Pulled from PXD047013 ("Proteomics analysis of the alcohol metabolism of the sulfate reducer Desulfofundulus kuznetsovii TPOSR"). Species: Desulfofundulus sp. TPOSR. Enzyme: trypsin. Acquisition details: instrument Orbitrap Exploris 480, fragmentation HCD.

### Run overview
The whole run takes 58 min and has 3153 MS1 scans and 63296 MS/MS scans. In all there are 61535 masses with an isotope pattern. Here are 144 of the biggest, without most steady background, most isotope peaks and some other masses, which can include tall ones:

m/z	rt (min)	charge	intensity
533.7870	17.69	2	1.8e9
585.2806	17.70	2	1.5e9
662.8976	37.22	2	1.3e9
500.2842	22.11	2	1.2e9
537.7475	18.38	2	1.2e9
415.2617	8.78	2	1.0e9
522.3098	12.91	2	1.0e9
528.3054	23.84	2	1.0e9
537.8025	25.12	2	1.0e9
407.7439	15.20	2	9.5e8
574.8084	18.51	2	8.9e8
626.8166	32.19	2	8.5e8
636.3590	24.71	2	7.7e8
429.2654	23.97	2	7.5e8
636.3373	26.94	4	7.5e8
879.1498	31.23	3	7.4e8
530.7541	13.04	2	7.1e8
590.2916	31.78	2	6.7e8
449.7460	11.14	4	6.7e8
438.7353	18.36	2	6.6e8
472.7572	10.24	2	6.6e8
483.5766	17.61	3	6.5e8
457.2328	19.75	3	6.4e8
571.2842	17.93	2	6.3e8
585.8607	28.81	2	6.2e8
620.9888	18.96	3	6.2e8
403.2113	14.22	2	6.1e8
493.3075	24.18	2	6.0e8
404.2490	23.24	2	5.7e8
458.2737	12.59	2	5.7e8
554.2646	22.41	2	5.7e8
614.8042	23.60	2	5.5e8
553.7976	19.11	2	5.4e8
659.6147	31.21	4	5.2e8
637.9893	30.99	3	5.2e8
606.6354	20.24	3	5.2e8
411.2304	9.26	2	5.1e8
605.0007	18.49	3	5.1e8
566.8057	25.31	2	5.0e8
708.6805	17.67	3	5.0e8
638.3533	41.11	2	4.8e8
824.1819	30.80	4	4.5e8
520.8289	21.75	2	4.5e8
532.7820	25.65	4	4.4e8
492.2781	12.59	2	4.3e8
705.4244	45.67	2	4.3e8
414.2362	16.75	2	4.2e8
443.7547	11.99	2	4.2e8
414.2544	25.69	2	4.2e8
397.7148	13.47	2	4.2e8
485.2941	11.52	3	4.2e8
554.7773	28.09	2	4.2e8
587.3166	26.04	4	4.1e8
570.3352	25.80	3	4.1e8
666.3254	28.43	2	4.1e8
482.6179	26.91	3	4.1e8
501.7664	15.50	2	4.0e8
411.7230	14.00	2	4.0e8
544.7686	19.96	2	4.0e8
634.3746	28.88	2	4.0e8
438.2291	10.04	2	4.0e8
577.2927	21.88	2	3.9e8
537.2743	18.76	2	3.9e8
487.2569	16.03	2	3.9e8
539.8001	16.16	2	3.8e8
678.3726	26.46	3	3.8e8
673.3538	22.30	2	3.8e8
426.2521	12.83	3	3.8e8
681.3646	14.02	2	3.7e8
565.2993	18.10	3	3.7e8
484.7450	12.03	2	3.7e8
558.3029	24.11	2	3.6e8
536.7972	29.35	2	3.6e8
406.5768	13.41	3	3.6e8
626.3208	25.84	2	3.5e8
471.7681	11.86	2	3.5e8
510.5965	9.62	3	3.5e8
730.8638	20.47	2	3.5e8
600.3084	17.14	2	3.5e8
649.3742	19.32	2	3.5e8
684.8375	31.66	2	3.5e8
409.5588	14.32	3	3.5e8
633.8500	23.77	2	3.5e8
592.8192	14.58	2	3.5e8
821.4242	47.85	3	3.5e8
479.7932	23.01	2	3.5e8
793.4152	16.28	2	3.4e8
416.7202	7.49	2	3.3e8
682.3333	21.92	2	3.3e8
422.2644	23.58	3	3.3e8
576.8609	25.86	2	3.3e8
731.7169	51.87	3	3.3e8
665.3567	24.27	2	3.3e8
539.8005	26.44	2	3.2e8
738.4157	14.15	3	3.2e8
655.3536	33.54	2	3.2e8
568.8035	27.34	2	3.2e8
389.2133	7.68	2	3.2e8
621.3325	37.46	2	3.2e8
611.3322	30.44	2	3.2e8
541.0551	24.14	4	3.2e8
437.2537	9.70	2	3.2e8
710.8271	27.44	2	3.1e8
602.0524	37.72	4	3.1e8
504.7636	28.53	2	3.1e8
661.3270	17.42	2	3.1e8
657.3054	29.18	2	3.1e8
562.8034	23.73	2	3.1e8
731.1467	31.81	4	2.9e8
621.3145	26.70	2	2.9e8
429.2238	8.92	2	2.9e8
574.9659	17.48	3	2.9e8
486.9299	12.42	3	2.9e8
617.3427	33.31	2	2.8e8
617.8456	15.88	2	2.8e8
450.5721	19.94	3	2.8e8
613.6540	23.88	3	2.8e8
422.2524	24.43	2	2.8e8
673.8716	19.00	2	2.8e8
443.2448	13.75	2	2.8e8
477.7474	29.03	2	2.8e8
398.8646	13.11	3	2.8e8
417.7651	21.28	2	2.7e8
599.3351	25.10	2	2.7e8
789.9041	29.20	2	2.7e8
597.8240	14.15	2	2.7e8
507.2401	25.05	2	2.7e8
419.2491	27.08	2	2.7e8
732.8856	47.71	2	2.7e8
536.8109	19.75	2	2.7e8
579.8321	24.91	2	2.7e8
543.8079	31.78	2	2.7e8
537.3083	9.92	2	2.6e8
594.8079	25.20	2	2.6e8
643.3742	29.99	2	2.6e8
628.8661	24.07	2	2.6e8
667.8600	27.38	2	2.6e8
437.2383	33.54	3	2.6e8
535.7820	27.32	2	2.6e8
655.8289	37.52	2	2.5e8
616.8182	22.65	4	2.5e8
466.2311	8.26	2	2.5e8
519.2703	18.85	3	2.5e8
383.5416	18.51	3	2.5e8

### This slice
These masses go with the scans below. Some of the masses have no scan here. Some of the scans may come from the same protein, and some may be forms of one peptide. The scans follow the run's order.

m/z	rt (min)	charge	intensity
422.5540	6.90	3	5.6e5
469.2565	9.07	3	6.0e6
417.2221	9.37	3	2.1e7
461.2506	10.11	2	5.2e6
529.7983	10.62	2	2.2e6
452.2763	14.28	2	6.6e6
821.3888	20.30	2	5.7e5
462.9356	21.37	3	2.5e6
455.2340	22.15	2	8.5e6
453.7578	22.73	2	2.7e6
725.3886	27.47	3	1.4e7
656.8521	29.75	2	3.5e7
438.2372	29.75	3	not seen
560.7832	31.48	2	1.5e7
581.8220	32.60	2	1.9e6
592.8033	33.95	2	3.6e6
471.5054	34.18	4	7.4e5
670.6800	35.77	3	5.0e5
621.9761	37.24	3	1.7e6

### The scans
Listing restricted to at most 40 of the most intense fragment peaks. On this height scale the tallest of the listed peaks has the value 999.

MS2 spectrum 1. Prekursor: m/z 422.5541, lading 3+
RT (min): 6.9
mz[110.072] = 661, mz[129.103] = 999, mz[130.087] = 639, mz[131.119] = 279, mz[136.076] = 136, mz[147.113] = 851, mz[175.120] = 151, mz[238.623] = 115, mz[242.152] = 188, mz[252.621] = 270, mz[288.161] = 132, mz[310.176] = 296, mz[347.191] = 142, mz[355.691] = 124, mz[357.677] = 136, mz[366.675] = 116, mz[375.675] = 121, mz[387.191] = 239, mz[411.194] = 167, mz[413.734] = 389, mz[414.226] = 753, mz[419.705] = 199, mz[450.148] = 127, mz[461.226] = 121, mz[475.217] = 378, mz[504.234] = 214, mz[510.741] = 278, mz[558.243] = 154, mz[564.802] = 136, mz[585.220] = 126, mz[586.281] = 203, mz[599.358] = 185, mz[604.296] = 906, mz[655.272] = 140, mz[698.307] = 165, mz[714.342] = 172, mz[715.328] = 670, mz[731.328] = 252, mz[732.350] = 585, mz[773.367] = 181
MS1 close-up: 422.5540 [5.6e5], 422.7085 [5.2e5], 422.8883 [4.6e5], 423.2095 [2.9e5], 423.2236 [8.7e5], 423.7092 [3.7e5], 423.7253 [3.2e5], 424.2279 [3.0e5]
Identified fragments: imm. H = 110.072 | y1-H2O = 129.103 | y1-NH3 = 130.087 | y1 = 147.113 | b5++ = 252.621 | b7-H2O++ = 366.675 | b7++ = 375.675 | b8++ = 411.194 | b9++ = 475.217 | b5 = 504.234 | b10++ = 510.741 | y11++ = 564.802 | y6-CH4SO = 599.358
Sequences that fit:
#1 HSAAHVM(ox)AQAVK - near certain, 99%

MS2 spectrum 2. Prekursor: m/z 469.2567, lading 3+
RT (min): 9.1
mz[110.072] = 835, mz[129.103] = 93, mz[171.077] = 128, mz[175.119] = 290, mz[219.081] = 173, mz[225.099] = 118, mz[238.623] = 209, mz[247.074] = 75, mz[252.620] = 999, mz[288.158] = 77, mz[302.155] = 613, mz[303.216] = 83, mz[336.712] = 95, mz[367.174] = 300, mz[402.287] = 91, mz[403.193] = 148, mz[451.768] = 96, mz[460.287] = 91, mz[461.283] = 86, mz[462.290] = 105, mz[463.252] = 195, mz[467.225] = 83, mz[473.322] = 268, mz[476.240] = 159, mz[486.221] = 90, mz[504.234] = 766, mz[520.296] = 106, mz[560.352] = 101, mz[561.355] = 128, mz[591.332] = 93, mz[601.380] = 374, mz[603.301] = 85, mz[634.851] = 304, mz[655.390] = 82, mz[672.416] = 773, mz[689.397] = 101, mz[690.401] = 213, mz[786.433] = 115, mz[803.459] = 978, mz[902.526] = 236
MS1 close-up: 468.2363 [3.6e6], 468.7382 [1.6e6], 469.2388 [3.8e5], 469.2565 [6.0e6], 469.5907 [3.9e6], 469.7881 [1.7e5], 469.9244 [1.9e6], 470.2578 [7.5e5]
Against scan 1, the neutral mass is about 140.11 Da heavier. Recurring here: that scan's b5 and b5++. Shifted by that mass, divided by the ion's charge: that scan's y11++ to 634.851 (y12++ here).
Identified fragments: imm. H = 110.072 | y1 = 175.119 | b2 = 225.099 | b5++ = 252.620 | b6++ = 302.155 | y2 = 303.216 | y6++ = 336.712 | b4 = 367.174 | y3 = 402.287 | b8++ = 403.193 | y8++ = 451.768 | prec-H2O+++ = 463.252 | b9++ = 467.225 | y4 = 473.322 | a5 = 476.240 | b5-H2O = 486.221 | b5 = 504.234 | y9++ = 520.296 | y11++ = 591.332 | y5 = 601.380 | b6 = 603.301 | y12++ = 634.851 | y6-NH3 = 655.390 | y6 = 672.416 | y7-NH3 = 786.433 | y7 = 803.459 | y8 = 902.526
Sequences that fit:
#1 HSAAHVMAQAVKR - near certain, 99%

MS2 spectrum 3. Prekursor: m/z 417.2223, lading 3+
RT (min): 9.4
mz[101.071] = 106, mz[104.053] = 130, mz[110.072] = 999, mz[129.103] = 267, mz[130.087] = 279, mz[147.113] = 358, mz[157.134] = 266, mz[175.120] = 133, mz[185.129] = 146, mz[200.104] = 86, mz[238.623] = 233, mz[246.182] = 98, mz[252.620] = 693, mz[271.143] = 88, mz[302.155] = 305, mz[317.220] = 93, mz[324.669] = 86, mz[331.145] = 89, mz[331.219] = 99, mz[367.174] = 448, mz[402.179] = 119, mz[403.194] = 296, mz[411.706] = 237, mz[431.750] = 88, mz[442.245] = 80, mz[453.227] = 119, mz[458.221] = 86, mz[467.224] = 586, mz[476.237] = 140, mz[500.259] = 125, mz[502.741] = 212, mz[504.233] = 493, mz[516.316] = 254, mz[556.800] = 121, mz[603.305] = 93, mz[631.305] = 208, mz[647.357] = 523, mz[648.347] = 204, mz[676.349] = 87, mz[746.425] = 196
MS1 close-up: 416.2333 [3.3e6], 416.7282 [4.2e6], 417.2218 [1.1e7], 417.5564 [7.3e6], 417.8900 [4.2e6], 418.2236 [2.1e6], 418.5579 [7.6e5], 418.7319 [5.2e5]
Relative to scan 1, the neutral mass is about 16.00 Da lighter. Recurring here: that scan's b5, b5++ and y1. Shifted by that mass, divided by the ion's charge: that scan's b8++ to 403.194, b9++ to 467.224, b10++ to 502.741, y11++ to 556.800.
Identified fragments: imm. Q = 101.071 | imm. M = 104.053 | imm. H = 110.072 | y1-H2O = 129.103 | y1-NH3 = 130.087 | y1 = 147.113 | int AQ = 200.104 | y2 = 246.182 | b5++ = 252.620 | int AQA = 271.143 | b6++ = 302.155 | y3 = 317.220 | int MAQ = 331.145 | b4 = 367.174 | int MAQA = 402.179 | b8++ = 403.194 | y8++ = 442.245 | b9-H2O++ = 458.221 | b9++ = 467.224 | a5 = 476.237 | b10++ = 502.741 | b5 = 504.233 | y5 = 516.316 | y11++ = 556.800 | b6 = 603.305 | y6 = 647.357 | y7 = 746.425
Sequences that fit:
#1 HSAAHVMAQAVK - near certain, 99%

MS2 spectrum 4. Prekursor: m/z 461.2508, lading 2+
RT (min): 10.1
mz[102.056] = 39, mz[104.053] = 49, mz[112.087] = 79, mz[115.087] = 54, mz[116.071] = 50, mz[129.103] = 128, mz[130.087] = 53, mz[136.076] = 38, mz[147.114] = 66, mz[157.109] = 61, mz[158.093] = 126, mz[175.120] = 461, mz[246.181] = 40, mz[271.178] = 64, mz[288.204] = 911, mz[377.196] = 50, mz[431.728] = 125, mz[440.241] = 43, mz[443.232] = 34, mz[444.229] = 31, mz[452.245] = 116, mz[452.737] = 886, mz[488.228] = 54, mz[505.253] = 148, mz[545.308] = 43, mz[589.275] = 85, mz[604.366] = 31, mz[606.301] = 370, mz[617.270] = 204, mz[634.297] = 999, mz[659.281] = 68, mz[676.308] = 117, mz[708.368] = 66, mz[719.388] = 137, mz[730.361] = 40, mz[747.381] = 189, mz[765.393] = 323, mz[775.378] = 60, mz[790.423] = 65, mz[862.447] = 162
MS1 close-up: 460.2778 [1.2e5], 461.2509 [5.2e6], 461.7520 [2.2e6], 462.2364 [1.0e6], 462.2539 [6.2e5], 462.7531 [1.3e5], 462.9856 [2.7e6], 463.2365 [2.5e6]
Identified fragments: imm. E = 102.056 | imm. R-NH3 = 112.087 | imm. Y = 136.076 | y1-H2O = 157.109 | y1-NH3 = 158.093 | y1 = 175.120 | y2-NH3 = 271.178 | y2 = 288.204 | b3 = 377.196 | prec-H2O++ = 452.245 | prec-NH3++ = 452.737 | b4-NH3 = 488.228 | b4 = 505.253 | y4 = 545.308 | a5 = 606.301 | b5-NH3 = 617.270 | b5 = 634.297 | y5 = 708.368 | a6 = 719.388 | b6-NH3 = 730.361 | b6 = 747.381 | y6 = 765.393
Sequences that fit:
#1 RGYQEIR - near certain, 99%

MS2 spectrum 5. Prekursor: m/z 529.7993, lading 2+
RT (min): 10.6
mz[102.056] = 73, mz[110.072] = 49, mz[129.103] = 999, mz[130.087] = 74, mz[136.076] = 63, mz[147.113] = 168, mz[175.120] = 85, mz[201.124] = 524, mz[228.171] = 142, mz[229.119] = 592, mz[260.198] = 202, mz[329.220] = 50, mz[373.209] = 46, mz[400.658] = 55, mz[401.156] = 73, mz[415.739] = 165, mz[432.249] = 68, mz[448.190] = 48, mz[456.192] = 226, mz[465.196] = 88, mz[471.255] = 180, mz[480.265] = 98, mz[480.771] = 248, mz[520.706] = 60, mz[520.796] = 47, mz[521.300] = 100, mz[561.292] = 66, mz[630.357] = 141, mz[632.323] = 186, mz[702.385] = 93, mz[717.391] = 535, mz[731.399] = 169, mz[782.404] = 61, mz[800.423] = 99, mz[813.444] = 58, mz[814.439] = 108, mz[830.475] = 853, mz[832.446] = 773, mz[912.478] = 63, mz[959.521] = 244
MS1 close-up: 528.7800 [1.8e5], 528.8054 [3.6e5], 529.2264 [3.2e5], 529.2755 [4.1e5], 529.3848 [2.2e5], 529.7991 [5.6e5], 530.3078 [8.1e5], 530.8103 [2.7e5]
Identified fragments: imm. E = 102.056 | y1-H2O = 129.103 | y1-NH3 = 130.087 | y1 = 147.113 | a2 = 201.124 | b2 = 229.119 | y3 = 373.209 | y7++ = 415.739 | y8-H2O++ = 471.255 | y8++ = 480.265 | prec-H2O++ = 520.796 | y5 = 630.357 | y6 = 717.391 | y7-NH3 = 813.444 | y7 = 830.475 | b8 = 912.478 | y8 = 959.521
Sequences that fit:
#1 VELSTRPEK - near certain, 99%

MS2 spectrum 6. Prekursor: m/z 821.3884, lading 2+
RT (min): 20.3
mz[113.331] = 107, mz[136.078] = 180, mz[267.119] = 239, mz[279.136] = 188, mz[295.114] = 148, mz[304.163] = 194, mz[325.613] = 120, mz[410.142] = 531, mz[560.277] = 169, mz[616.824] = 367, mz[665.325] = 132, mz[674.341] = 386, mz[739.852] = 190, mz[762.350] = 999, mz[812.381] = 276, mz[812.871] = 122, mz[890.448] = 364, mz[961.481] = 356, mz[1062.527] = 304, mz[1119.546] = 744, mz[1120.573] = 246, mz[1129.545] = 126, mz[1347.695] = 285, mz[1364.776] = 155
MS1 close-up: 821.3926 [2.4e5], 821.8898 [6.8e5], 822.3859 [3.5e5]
Identified fragments: imm. Y = 136.078 | a2 = 267.119 | b2 = 295.114 | y2 = 304.163 | b3 = 410.142 | y10++ = 560.277 | y11++ = 616.824 | y12-H2O++ = 665.325 | y12++ = 674.341 | y13++ = 739.852 | y6 = 762.350 | prec-H2O++ = 812.381 | prec-NH3++ = 812.871 | y7 = 890.448 | y8 = 961.481 | y9 = 1062.527 | y10 = 1119.546
Sequences that fit:
#1 YMDIGTAKPTMEER - near certain, 99%

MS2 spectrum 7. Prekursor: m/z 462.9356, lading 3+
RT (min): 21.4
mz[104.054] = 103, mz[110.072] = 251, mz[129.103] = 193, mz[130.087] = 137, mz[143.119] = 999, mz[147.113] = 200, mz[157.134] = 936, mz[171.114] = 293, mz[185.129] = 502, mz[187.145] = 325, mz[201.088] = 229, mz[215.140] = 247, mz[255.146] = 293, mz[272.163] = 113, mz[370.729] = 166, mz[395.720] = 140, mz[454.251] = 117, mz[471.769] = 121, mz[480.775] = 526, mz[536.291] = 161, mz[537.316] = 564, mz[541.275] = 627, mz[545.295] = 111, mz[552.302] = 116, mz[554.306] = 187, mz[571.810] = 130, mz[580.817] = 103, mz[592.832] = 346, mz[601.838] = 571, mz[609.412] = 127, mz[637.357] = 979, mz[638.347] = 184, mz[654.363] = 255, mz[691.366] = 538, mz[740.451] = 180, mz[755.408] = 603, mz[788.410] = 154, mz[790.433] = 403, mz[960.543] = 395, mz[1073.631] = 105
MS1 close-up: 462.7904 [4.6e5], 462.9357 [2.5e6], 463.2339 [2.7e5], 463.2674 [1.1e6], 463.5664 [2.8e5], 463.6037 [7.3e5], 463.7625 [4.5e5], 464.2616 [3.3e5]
Identified fragments: imm. H = 110.072 | int LG-CO = 143.119 | a2 = 157.134 | int LG = 171.114 | b2 = 185.129 | int AE = 201.088 | y6++ = 395.720 | y8-H2O++ = 471.769 | y8++ = 480.775 | y4-H2O = 536.291 | y9++ = 537.316 | y4 = 554.306 | y10-H2O++ = 592.832 | y10++ = 601.838 | y11++ = 637.357 | y5 = 691.366 | y6 = 790.433 | y8 = 960.543 | y9 = 1073.631
Sequences that fit:
#1 LAELGLVHRHEL - near certain, 99%

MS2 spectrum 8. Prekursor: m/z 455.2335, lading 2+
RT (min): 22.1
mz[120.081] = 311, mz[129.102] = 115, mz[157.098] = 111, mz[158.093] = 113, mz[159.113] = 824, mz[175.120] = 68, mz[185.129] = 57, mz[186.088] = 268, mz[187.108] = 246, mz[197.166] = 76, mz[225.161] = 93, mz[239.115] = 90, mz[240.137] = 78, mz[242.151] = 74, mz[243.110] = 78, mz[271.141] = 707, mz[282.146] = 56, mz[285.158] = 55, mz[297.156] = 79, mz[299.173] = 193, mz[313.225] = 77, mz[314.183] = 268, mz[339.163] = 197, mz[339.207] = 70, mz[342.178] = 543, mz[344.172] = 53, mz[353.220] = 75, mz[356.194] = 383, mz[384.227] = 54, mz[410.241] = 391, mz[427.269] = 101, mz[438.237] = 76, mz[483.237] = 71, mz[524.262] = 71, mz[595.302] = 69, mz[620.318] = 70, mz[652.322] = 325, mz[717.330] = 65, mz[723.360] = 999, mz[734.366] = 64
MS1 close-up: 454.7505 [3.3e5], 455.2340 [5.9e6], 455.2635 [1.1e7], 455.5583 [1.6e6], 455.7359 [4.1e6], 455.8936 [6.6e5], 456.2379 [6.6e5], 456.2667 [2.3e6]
Identified fragments: y1-NH3 = 158.093 | a2 = 159.113 | y1 = 175.120 | b2 = 187.108 | b3-H2O = 240.137 | b4-H2O = 297.156 | int VAGA = 299.173 | y2-NH3 = 344.172 | y3 = 524.262 | y4 = 595.302 | y5 = 652.322 | y6 = 723.360
Sequences that fit:
#1 SVAGAYWR - near certain, 99%

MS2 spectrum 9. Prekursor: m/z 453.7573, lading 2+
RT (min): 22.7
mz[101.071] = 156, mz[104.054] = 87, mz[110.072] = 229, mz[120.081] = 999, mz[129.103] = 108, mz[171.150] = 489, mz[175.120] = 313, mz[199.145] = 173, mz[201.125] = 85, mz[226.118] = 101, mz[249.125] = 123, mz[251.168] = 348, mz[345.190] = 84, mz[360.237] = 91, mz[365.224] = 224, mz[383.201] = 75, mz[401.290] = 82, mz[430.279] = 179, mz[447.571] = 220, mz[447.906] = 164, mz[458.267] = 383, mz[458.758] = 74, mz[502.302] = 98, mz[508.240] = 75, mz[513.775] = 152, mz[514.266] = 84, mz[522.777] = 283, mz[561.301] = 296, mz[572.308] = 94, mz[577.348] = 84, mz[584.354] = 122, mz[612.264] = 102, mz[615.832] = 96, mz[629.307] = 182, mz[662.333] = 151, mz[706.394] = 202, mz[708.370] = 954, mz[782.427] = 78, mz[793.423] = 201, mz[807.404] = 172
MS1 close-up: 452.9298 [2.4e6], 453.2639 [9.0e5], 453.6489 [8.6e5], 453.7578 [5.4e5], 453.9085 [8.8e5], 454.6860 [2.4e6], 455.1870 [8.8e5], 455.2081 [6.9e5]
Identified fragments: imm. F = 120.081 | a2 = 171.150 | y1 = 175.120 | b2 = 199.145 | y5 = 561.301 | y6 = 708.370
Sequences that fit:
#1 VVFGSIER - toss-up, 45%

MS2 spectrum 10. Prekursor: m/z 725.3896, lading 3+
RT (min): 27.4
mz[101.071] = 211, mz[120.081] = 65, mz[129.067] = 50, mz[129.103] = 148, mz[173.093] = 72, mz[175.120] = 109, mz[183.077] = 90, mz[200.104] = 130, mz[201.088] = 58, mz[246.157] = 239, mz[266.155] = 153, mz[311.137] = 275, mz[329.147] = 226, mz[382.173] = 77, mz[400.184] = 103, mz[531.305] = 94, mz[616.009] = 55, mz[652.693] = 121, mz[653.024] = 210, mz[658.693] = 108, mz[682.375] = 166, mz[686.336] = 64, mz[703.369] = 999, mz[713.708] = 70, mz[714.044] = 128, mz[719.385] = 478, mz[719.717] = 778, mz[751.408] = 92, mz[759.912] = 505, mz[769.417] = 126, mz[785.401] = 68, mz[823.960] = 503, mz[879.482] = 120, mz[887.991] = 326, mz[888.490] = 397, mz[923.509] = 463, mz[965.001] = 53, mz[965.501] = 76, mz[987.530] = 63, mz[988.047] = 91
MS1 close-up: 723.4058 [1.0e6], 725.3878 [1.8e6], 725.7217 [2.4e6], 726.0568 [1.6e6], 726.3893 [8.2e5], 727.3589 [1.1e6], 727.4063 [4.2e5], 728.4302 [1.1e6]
Identified fragments: imm. Q = 101.071 | a2 = 173.093 | y1 = 175.120 | b2-H2O = 183.077 | int AQ = 200.104 | b2 = 201.088 | y2 = 246.157 | y4++ = 266.155 | b3-H2O = 311.137 | b3 = 329.147 | b4-H2O = 382.173 | b4 = 400.184 | y4 = 531.305 | y16+++ = 616.009 | y17+++ = 658.693 | y18+++ = 682.375 | y12++ = 703.369 | prec-H2O+++ = 719.385 | prec-NH3+++ = 719.717 | b7-H2O = 751.408 | y13++ = 759.912 | b7 = 769.417 | y14++ = 823.960 | y15-NH3++ = 879.482 | y15++ = 887.991 | y15++ isotope = 888.490 | y16++ = 923.509 | b17++ = 965.001 | b17++ isotope = 965.501 | y17++ = 987.530
Sequences that fit:
#1 EAQAQKIPYMLVVGDREAR - near certain, 99%

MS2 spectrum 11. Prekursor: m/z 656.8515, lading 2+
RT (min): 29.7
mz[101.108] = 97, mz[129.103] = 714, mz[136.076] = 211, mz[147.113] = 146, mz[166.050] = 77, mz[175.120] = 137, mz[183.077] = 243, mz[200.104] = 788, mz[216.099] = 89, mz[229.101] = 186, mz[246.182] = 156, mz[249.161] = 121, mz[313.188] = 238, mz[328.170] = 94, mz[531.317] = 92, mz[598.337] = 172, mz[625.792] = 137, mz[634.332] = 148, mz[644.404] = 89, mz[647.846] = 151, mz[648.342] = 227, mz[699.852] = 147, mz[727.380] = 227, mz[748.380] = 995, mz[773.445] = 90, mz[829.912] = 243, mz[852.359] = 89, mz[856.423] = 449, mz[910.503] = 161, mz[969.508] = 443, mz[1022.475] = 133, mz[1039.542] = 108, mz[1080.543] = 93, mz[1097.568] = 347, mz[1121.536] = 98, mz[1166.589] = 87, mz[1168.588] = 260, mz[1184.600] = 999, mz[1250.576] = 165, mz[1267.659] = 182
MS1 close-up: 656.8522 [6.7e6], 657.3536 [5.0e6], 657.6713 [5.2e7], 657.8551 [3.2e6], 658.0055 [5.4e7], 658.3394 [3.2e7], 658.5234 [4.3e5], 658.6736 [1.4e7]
Identified fragments: a1 = 101.108 | imm. Y = 136.076 | y1 = 175.120 | y4 = 598.337 | prec-H2O++ = 647.846 | prec-NH3++ = 648.342 | y5 = 727.380 | y6 = 856.423 | y7 = 969.508 | y8-NH3 = 1080.543 | y8 = 1097.568 | y9-H2O = 1166.589 | y9 = 1184.600
Sequences that fit:
#1 KSQLEEYLFR - near certain, 99%
Another precursor seems to contribute: AQLYPMVEEHELGVEVK (3+), giving y1 = 147.113 | b2 = 200.104 | y2 = 246.182 | b3 = 313.188 | y5 = 531.317 | y6 = 644.404 | y7 = 773.445 | y8 = 910.503 | y9 = 1039.542 | y10 = 1168.588 | y11 = 1267.659

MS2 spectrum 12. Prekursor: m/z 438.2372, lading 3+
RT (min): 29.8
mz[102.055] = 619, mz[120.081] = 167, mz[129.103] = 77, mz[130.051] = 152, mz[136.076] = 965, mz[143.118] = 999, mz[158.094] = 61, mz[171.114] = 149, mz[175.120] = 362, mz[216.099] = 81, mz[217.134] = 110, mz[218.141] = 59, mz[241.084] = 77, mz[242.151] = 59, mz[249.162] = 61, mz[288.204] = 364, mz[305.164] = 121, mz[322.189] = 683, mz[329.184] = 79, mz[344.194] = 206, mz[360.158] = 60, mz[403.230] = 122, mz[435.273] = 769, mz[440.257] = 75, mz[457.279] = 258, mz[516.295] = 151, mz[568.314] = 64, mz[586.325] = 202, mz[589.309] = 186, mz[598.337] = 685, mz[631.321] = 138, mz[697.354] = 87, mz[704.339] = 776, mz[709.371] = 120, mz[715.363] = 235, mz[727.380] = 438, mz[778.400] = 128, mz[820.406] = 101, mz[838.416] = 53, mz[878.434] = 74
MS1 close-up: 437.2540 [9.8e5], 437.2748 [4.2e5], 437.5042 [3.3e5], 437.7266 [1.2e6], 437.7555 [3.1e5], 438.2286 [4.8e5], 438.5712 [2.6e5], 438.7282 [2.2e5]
The same neutral mass as scan 11, in a different charge state and at about the same time. Recurring here: that scan's y1, y4 and y5.
Identified fragments: imm. E = 102.055 | imm. F = 120.081 | imm. Y = 136.076 | y1-NH3 = 158.094 | y1 = 175.120 | int SQ = 216.099 | y3++ = 218.141 | int QL = 242.151 | y2-NH3 = 305.164 | y2 = 322.189 | int SQL = 329.184 | b3 = 344.194 | y3 = 435.273 | b4 = 457.279 | b5-H2O = 568.314 | b5 = 586.325 | y4 = 598.337 | b6-H2O = 697.354 | y5-H2O = 709.371 | b6 = 715.363 | y5 = 727.380 | y6-H2O = 838.416 | b7 = 878.434
Sequences that fit:
#1 KSQLEEYLFR - near certain, 99%

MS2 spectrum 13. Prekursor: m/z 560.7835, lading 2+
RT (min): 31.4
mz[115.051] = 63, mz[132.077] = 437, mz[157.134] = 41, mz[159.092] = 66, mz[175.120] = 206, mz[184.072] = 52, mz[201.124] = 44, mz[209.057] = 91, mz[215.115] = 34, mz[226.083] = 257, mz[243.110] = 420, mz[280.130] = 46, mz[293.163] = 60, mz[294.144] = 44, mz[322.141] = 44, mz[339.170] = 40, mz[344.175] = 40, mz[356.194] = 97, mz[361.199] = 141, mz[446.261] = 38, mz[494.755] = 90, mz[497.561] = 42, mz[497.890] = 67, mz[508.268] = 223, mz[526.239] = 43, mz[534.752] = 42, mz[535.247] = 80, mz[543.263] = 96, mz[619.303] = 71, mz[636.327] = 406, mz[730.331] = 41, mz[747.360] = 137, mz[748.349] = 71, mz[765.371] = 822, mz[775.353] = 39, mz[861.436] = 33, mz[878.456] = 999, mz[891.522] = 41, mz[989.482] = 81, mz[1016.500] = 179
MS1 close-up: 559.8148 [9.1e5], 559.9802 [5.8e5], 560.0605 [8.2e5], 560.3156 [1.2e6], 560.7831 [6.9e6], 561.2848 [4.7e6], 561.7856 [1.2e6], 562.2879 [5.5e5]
Identified fragments: imm. W = 159.092 | y1 = 175.120 | a2 = 215.115 | b2-NH3 = 226.083 | b2 = 243.110 | b3-NH3 = 339.170 | y2-NH3 = 344.175 | b3 = 356.194 | y2 = 361.199 | y7-H2O++ = 494.755 | y3 = 508.268 | y4-NH3 = 619.303 | y4 = 636.327 | y5-H2O = 747.360 | y5-NH3 = 748.349 | y5 = 765.371 | y6-NH3 = 861.436 | y6 = 878.456 | y7-NH3 = 989.482
Sequences that fit:
#1 NQLEQFWR - near certain, 99%

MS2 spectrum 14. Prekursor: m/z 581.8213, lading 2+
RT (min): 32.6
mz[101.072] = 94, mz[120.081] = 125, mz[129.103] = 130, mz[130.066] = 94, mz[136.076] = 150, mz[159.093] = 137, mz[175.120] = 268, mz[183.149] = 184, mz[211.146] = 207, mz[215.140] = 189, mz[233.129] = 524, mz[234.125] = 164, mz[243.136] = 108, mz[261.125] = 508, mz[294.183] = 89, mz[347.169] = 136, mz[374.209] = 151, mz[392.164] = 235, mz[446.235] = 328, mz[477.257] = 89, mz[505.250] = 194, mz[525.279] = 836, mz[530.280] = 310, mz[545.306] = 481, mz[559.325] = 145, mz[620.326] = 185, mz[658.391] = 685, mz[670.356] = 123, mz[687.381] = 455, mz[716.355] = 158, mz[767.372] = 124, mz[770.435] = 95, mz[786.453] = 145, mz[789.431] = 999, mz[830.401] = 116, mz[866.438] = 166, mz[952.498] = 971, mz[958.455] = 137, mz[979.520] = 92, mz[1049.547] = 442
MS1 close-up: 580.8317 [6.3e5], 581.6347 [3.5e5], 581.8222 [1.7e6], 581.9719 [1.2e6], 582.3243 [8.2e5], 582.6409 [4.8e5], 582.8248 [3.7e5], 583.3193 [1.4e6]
Identified fragments: imm. Y = 136.076 | y1 = 175.120 | a2 = 183.149 | b2 = 211.146 | int PY-CO = 233.129 | int PY = 261.125 | y3 = 347.169 | b3 = 374.209 | int PYM = 392.164 | y4 = 446.235 | a4 = 477.257 | b4 = 505.250 | y9++ = 525.279 | y5 = 545.306 | y6 = 658.391 | y7 = 789.431 | y8 = 952.498 | y9 = 1049.547
Sequences that fit:
#1 IPYMLVVGDR - near certain, 99%

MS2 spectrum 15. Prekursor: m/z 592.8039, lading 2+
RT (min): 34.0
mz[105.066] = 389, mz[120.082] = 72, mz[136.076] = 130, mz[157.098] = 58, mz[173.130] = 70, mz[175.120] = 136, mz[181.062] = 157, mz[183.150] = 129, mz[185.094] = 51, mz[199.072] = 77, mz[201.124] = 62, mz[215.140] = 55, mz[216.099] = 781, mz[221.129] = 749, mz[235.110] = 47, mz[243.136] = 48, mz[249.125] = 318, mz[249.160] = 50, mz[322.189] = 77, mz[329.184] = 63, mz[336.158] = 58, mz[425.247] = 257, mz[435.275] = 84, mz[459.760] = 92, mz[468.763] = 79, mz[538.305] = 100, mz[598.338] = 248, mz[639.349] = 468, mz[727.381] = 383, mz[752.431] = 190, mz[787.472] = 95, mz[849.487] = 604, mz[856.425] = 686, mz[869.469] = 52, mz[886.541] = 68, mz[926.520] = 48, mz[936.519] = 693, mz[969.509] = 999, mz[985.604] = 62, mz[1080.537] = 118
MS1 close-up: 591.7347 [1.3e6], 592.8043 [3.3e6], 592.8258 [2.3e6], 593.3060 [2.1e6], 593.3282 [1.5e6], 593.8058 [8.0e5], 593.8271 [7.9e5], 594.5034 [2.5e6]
Against scan 11, this peptide measures about 128.10 Da lighter. Shared peaks include scan 11's y1, y4, y5, y6 and y7.
Identified fragments: imm. F = 120.082 | imm. Y = 136.076 | y1 = 175.120 | b2-NH3 = 199.072 | int LE-CO = 215.140 | b2 = 216.099 | int LE = 243.136 | y2 = 322.189 | b3 = 329.184 | y3 = 435.275 | y4 = 598.338 | y5 = 727.381 | y6 = 856.425 | y7 = 969.509 | y8-NH3 = 1080.537
Sequences that fit:
#1 SQLEEYLFR - near certain, 99%

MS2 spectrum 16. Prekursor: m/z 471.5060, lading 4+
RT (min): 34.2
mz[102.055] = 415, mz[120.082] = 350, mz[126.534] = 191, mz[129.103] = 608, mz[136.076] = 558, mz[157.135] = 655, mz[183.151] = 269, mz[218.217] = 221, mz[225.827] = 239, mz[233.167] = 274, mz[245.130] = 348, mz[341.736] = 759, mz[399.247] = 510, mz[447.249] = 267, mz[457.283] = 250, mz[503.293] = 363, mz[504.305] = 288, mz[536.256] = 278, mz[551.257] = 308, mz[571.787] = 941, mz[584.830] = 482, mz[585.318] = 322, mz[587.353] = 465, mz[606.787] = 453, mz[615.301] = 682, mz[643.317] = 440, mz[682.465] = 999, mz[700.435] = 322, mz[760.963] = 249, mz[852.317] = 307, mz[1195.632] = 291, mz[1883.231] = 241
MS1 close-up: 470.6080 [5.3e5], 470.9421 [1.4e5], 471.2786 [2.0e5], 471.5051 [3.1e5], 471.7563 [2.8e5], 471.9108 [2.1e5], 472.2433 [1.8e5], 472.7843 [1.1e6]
Identified fragments: imm. E = 102.055 | imm. F = 120.082 | y1-H2O = 129.103 | imm. Y = 136.076 | b4 = 457.283 | y8++ = 503.293 | y9++ = 584.830
Sequences that fit:
#1 KSQLEEYLFRIEEAK - toss-up, 60%

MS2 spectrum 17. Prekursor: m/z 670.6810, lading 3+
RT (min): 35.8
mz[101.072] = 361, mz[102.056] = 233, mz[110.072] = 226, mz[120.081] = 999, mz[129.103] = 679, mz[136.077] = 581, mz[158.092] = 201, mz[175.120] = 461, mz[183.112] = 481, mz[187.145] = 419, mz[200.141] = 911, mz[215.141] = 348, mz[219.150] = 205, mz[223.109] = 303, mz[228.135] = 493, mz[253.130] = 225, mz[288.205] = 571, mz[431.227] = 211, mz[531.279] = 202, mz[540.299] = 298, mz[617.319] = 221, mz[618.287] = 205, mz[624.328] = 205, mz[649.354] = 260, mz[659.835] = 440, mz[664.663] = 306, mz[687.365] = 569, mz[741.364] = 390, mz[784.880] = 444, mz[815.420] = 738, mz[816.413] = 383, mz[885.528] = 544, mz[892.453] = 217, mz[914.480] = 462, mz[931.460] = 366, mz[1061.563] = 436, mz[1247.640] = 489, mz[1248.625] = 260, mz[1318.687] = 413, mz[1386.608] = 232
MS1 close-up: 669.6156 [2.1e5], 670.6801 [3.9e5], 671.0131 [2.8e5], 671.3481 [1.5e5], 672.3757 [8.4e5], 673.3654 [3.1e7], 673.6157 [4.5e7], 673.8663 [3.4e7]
Identified fragments: a1 = 101.072 | imm. E = 102.056 | imm. H = 110.072 | imm. F = 120.081 | imm. Y = 136.077 | y1-NH3 = 158.092 | y1 = 175.120 | int LT-CO = 187.145 | a2 = 200.141 | int LT = 215.141 | b2 = 228.135 | y2 = 288.205 | y8++ = 531.279 | y4 = 540.299 | y11++ = 659.835 | prec-H2O+++ = 664.663 | y5 = 687.365 | y12++ = 741.364 | y13++ = 784.880 | y6 = 815.420 | y7 = 914.480 | b9-H2O = 931.460 | y8 = 1061.563 | y10 = 1247.640 | y11 = 1318.687
Sequences that fit:
#1 QVLTSYAGEFVQFHDLR - very likely, 90%

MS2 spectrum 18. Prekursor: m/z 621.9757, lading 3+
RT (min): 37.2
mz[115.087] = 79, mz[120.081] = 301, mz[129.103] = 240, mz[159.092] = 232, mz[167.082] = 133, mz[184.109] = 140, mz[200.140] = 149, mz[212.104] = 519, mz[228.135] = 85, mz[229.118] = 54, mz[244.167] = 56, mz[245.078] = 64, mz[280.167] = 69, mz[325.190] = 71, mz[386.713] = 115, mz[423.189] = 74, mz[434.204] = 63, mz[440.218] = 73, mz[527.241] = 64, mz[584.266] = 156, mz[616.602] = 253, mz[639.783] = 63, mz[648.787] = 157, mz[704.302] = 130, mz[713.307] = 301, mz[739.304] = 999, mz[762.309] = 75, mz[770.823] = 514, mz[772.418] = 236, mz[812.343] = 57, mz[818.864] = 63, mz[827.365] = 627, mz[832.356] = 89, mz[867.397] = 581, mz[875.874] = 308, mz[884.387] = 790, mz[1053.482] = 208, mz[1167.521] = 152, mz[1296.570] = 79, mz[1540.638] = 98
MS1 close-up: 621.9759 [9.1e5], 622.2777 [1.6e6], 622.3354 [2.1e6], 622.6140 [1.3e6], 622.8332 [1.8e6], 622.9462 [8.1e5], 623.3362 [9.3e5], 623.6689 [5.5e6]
Identified fragments: imm. F = 120.081 | y1-H2O = 129.103 | y2 = 244.167 | y6++ = 386.713 | y6 = 772.418
Sequences that fit:
#1 FSIQEEGPGFPFFHPK - toss-up, 50%

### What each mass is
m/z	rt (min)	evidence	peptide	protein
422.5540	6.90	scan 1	HSAAHVM(ox)AQAVK	thrS
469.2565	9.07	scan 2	HSAAHVMAQAVKR	thrS
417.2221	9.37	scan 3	HSAAHVMAQAVK	thrS
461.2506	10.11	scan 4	RGYQEIR	thrS
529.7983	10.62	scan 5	VELSTRPEK	thrS
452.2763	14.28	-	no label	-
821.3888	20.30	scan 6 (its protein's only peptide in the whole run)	YMDIGTAKPTMEER	miaA (rests on one peptide)
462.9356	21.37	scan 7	LAELGLVHRHEL	thrS
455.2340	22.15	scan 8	SVAGAYWR	thrS
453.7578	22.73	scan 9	VVFGSIER (only a guess)	thrS, if the peptide is right
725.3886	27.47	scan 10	EAQAQKIPYMLVVGDREAR	thrS
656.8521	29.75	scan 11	KSQLEEYLFR	thrS
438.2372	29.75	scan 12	KSQLEEYLFR	thrS
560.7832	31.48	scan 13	NQLEQFWR	thrS
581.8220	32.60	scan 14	IPYMLVVGDR	thrS
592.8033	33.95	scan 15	SQLEEYLFR	thrS
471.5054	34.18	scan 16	KSQLEEYLFRIEEAK (uncertain)	thrS, if the peptide is right
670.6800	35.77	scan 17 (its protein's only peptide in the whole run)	QVLTSYAGEFVQFHDLR	Cation diffusion facilitator family transporter (A0A1M6H990) (rests on one peptide)
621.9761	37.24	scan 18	FSIQEEGPGFPFFHPK (only a guess)	thrS, if the peptide is right

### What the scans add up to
- Scans 1, 2, 3, 4, 5, 7, 8, 10, 11, 12, 13, 14 and 15: 11 peptides of Threonine--tRNA ligase (thrS, A0A1M6F7E6, Desulfofundulus thermosubterraneus). These scans cover residues 73-85, 199-206, 225-234, 274-281, 287-293, 354-365, 416-424 and 582-600 of its 636 residues. Scans 9, 16 and 18 may belong here too.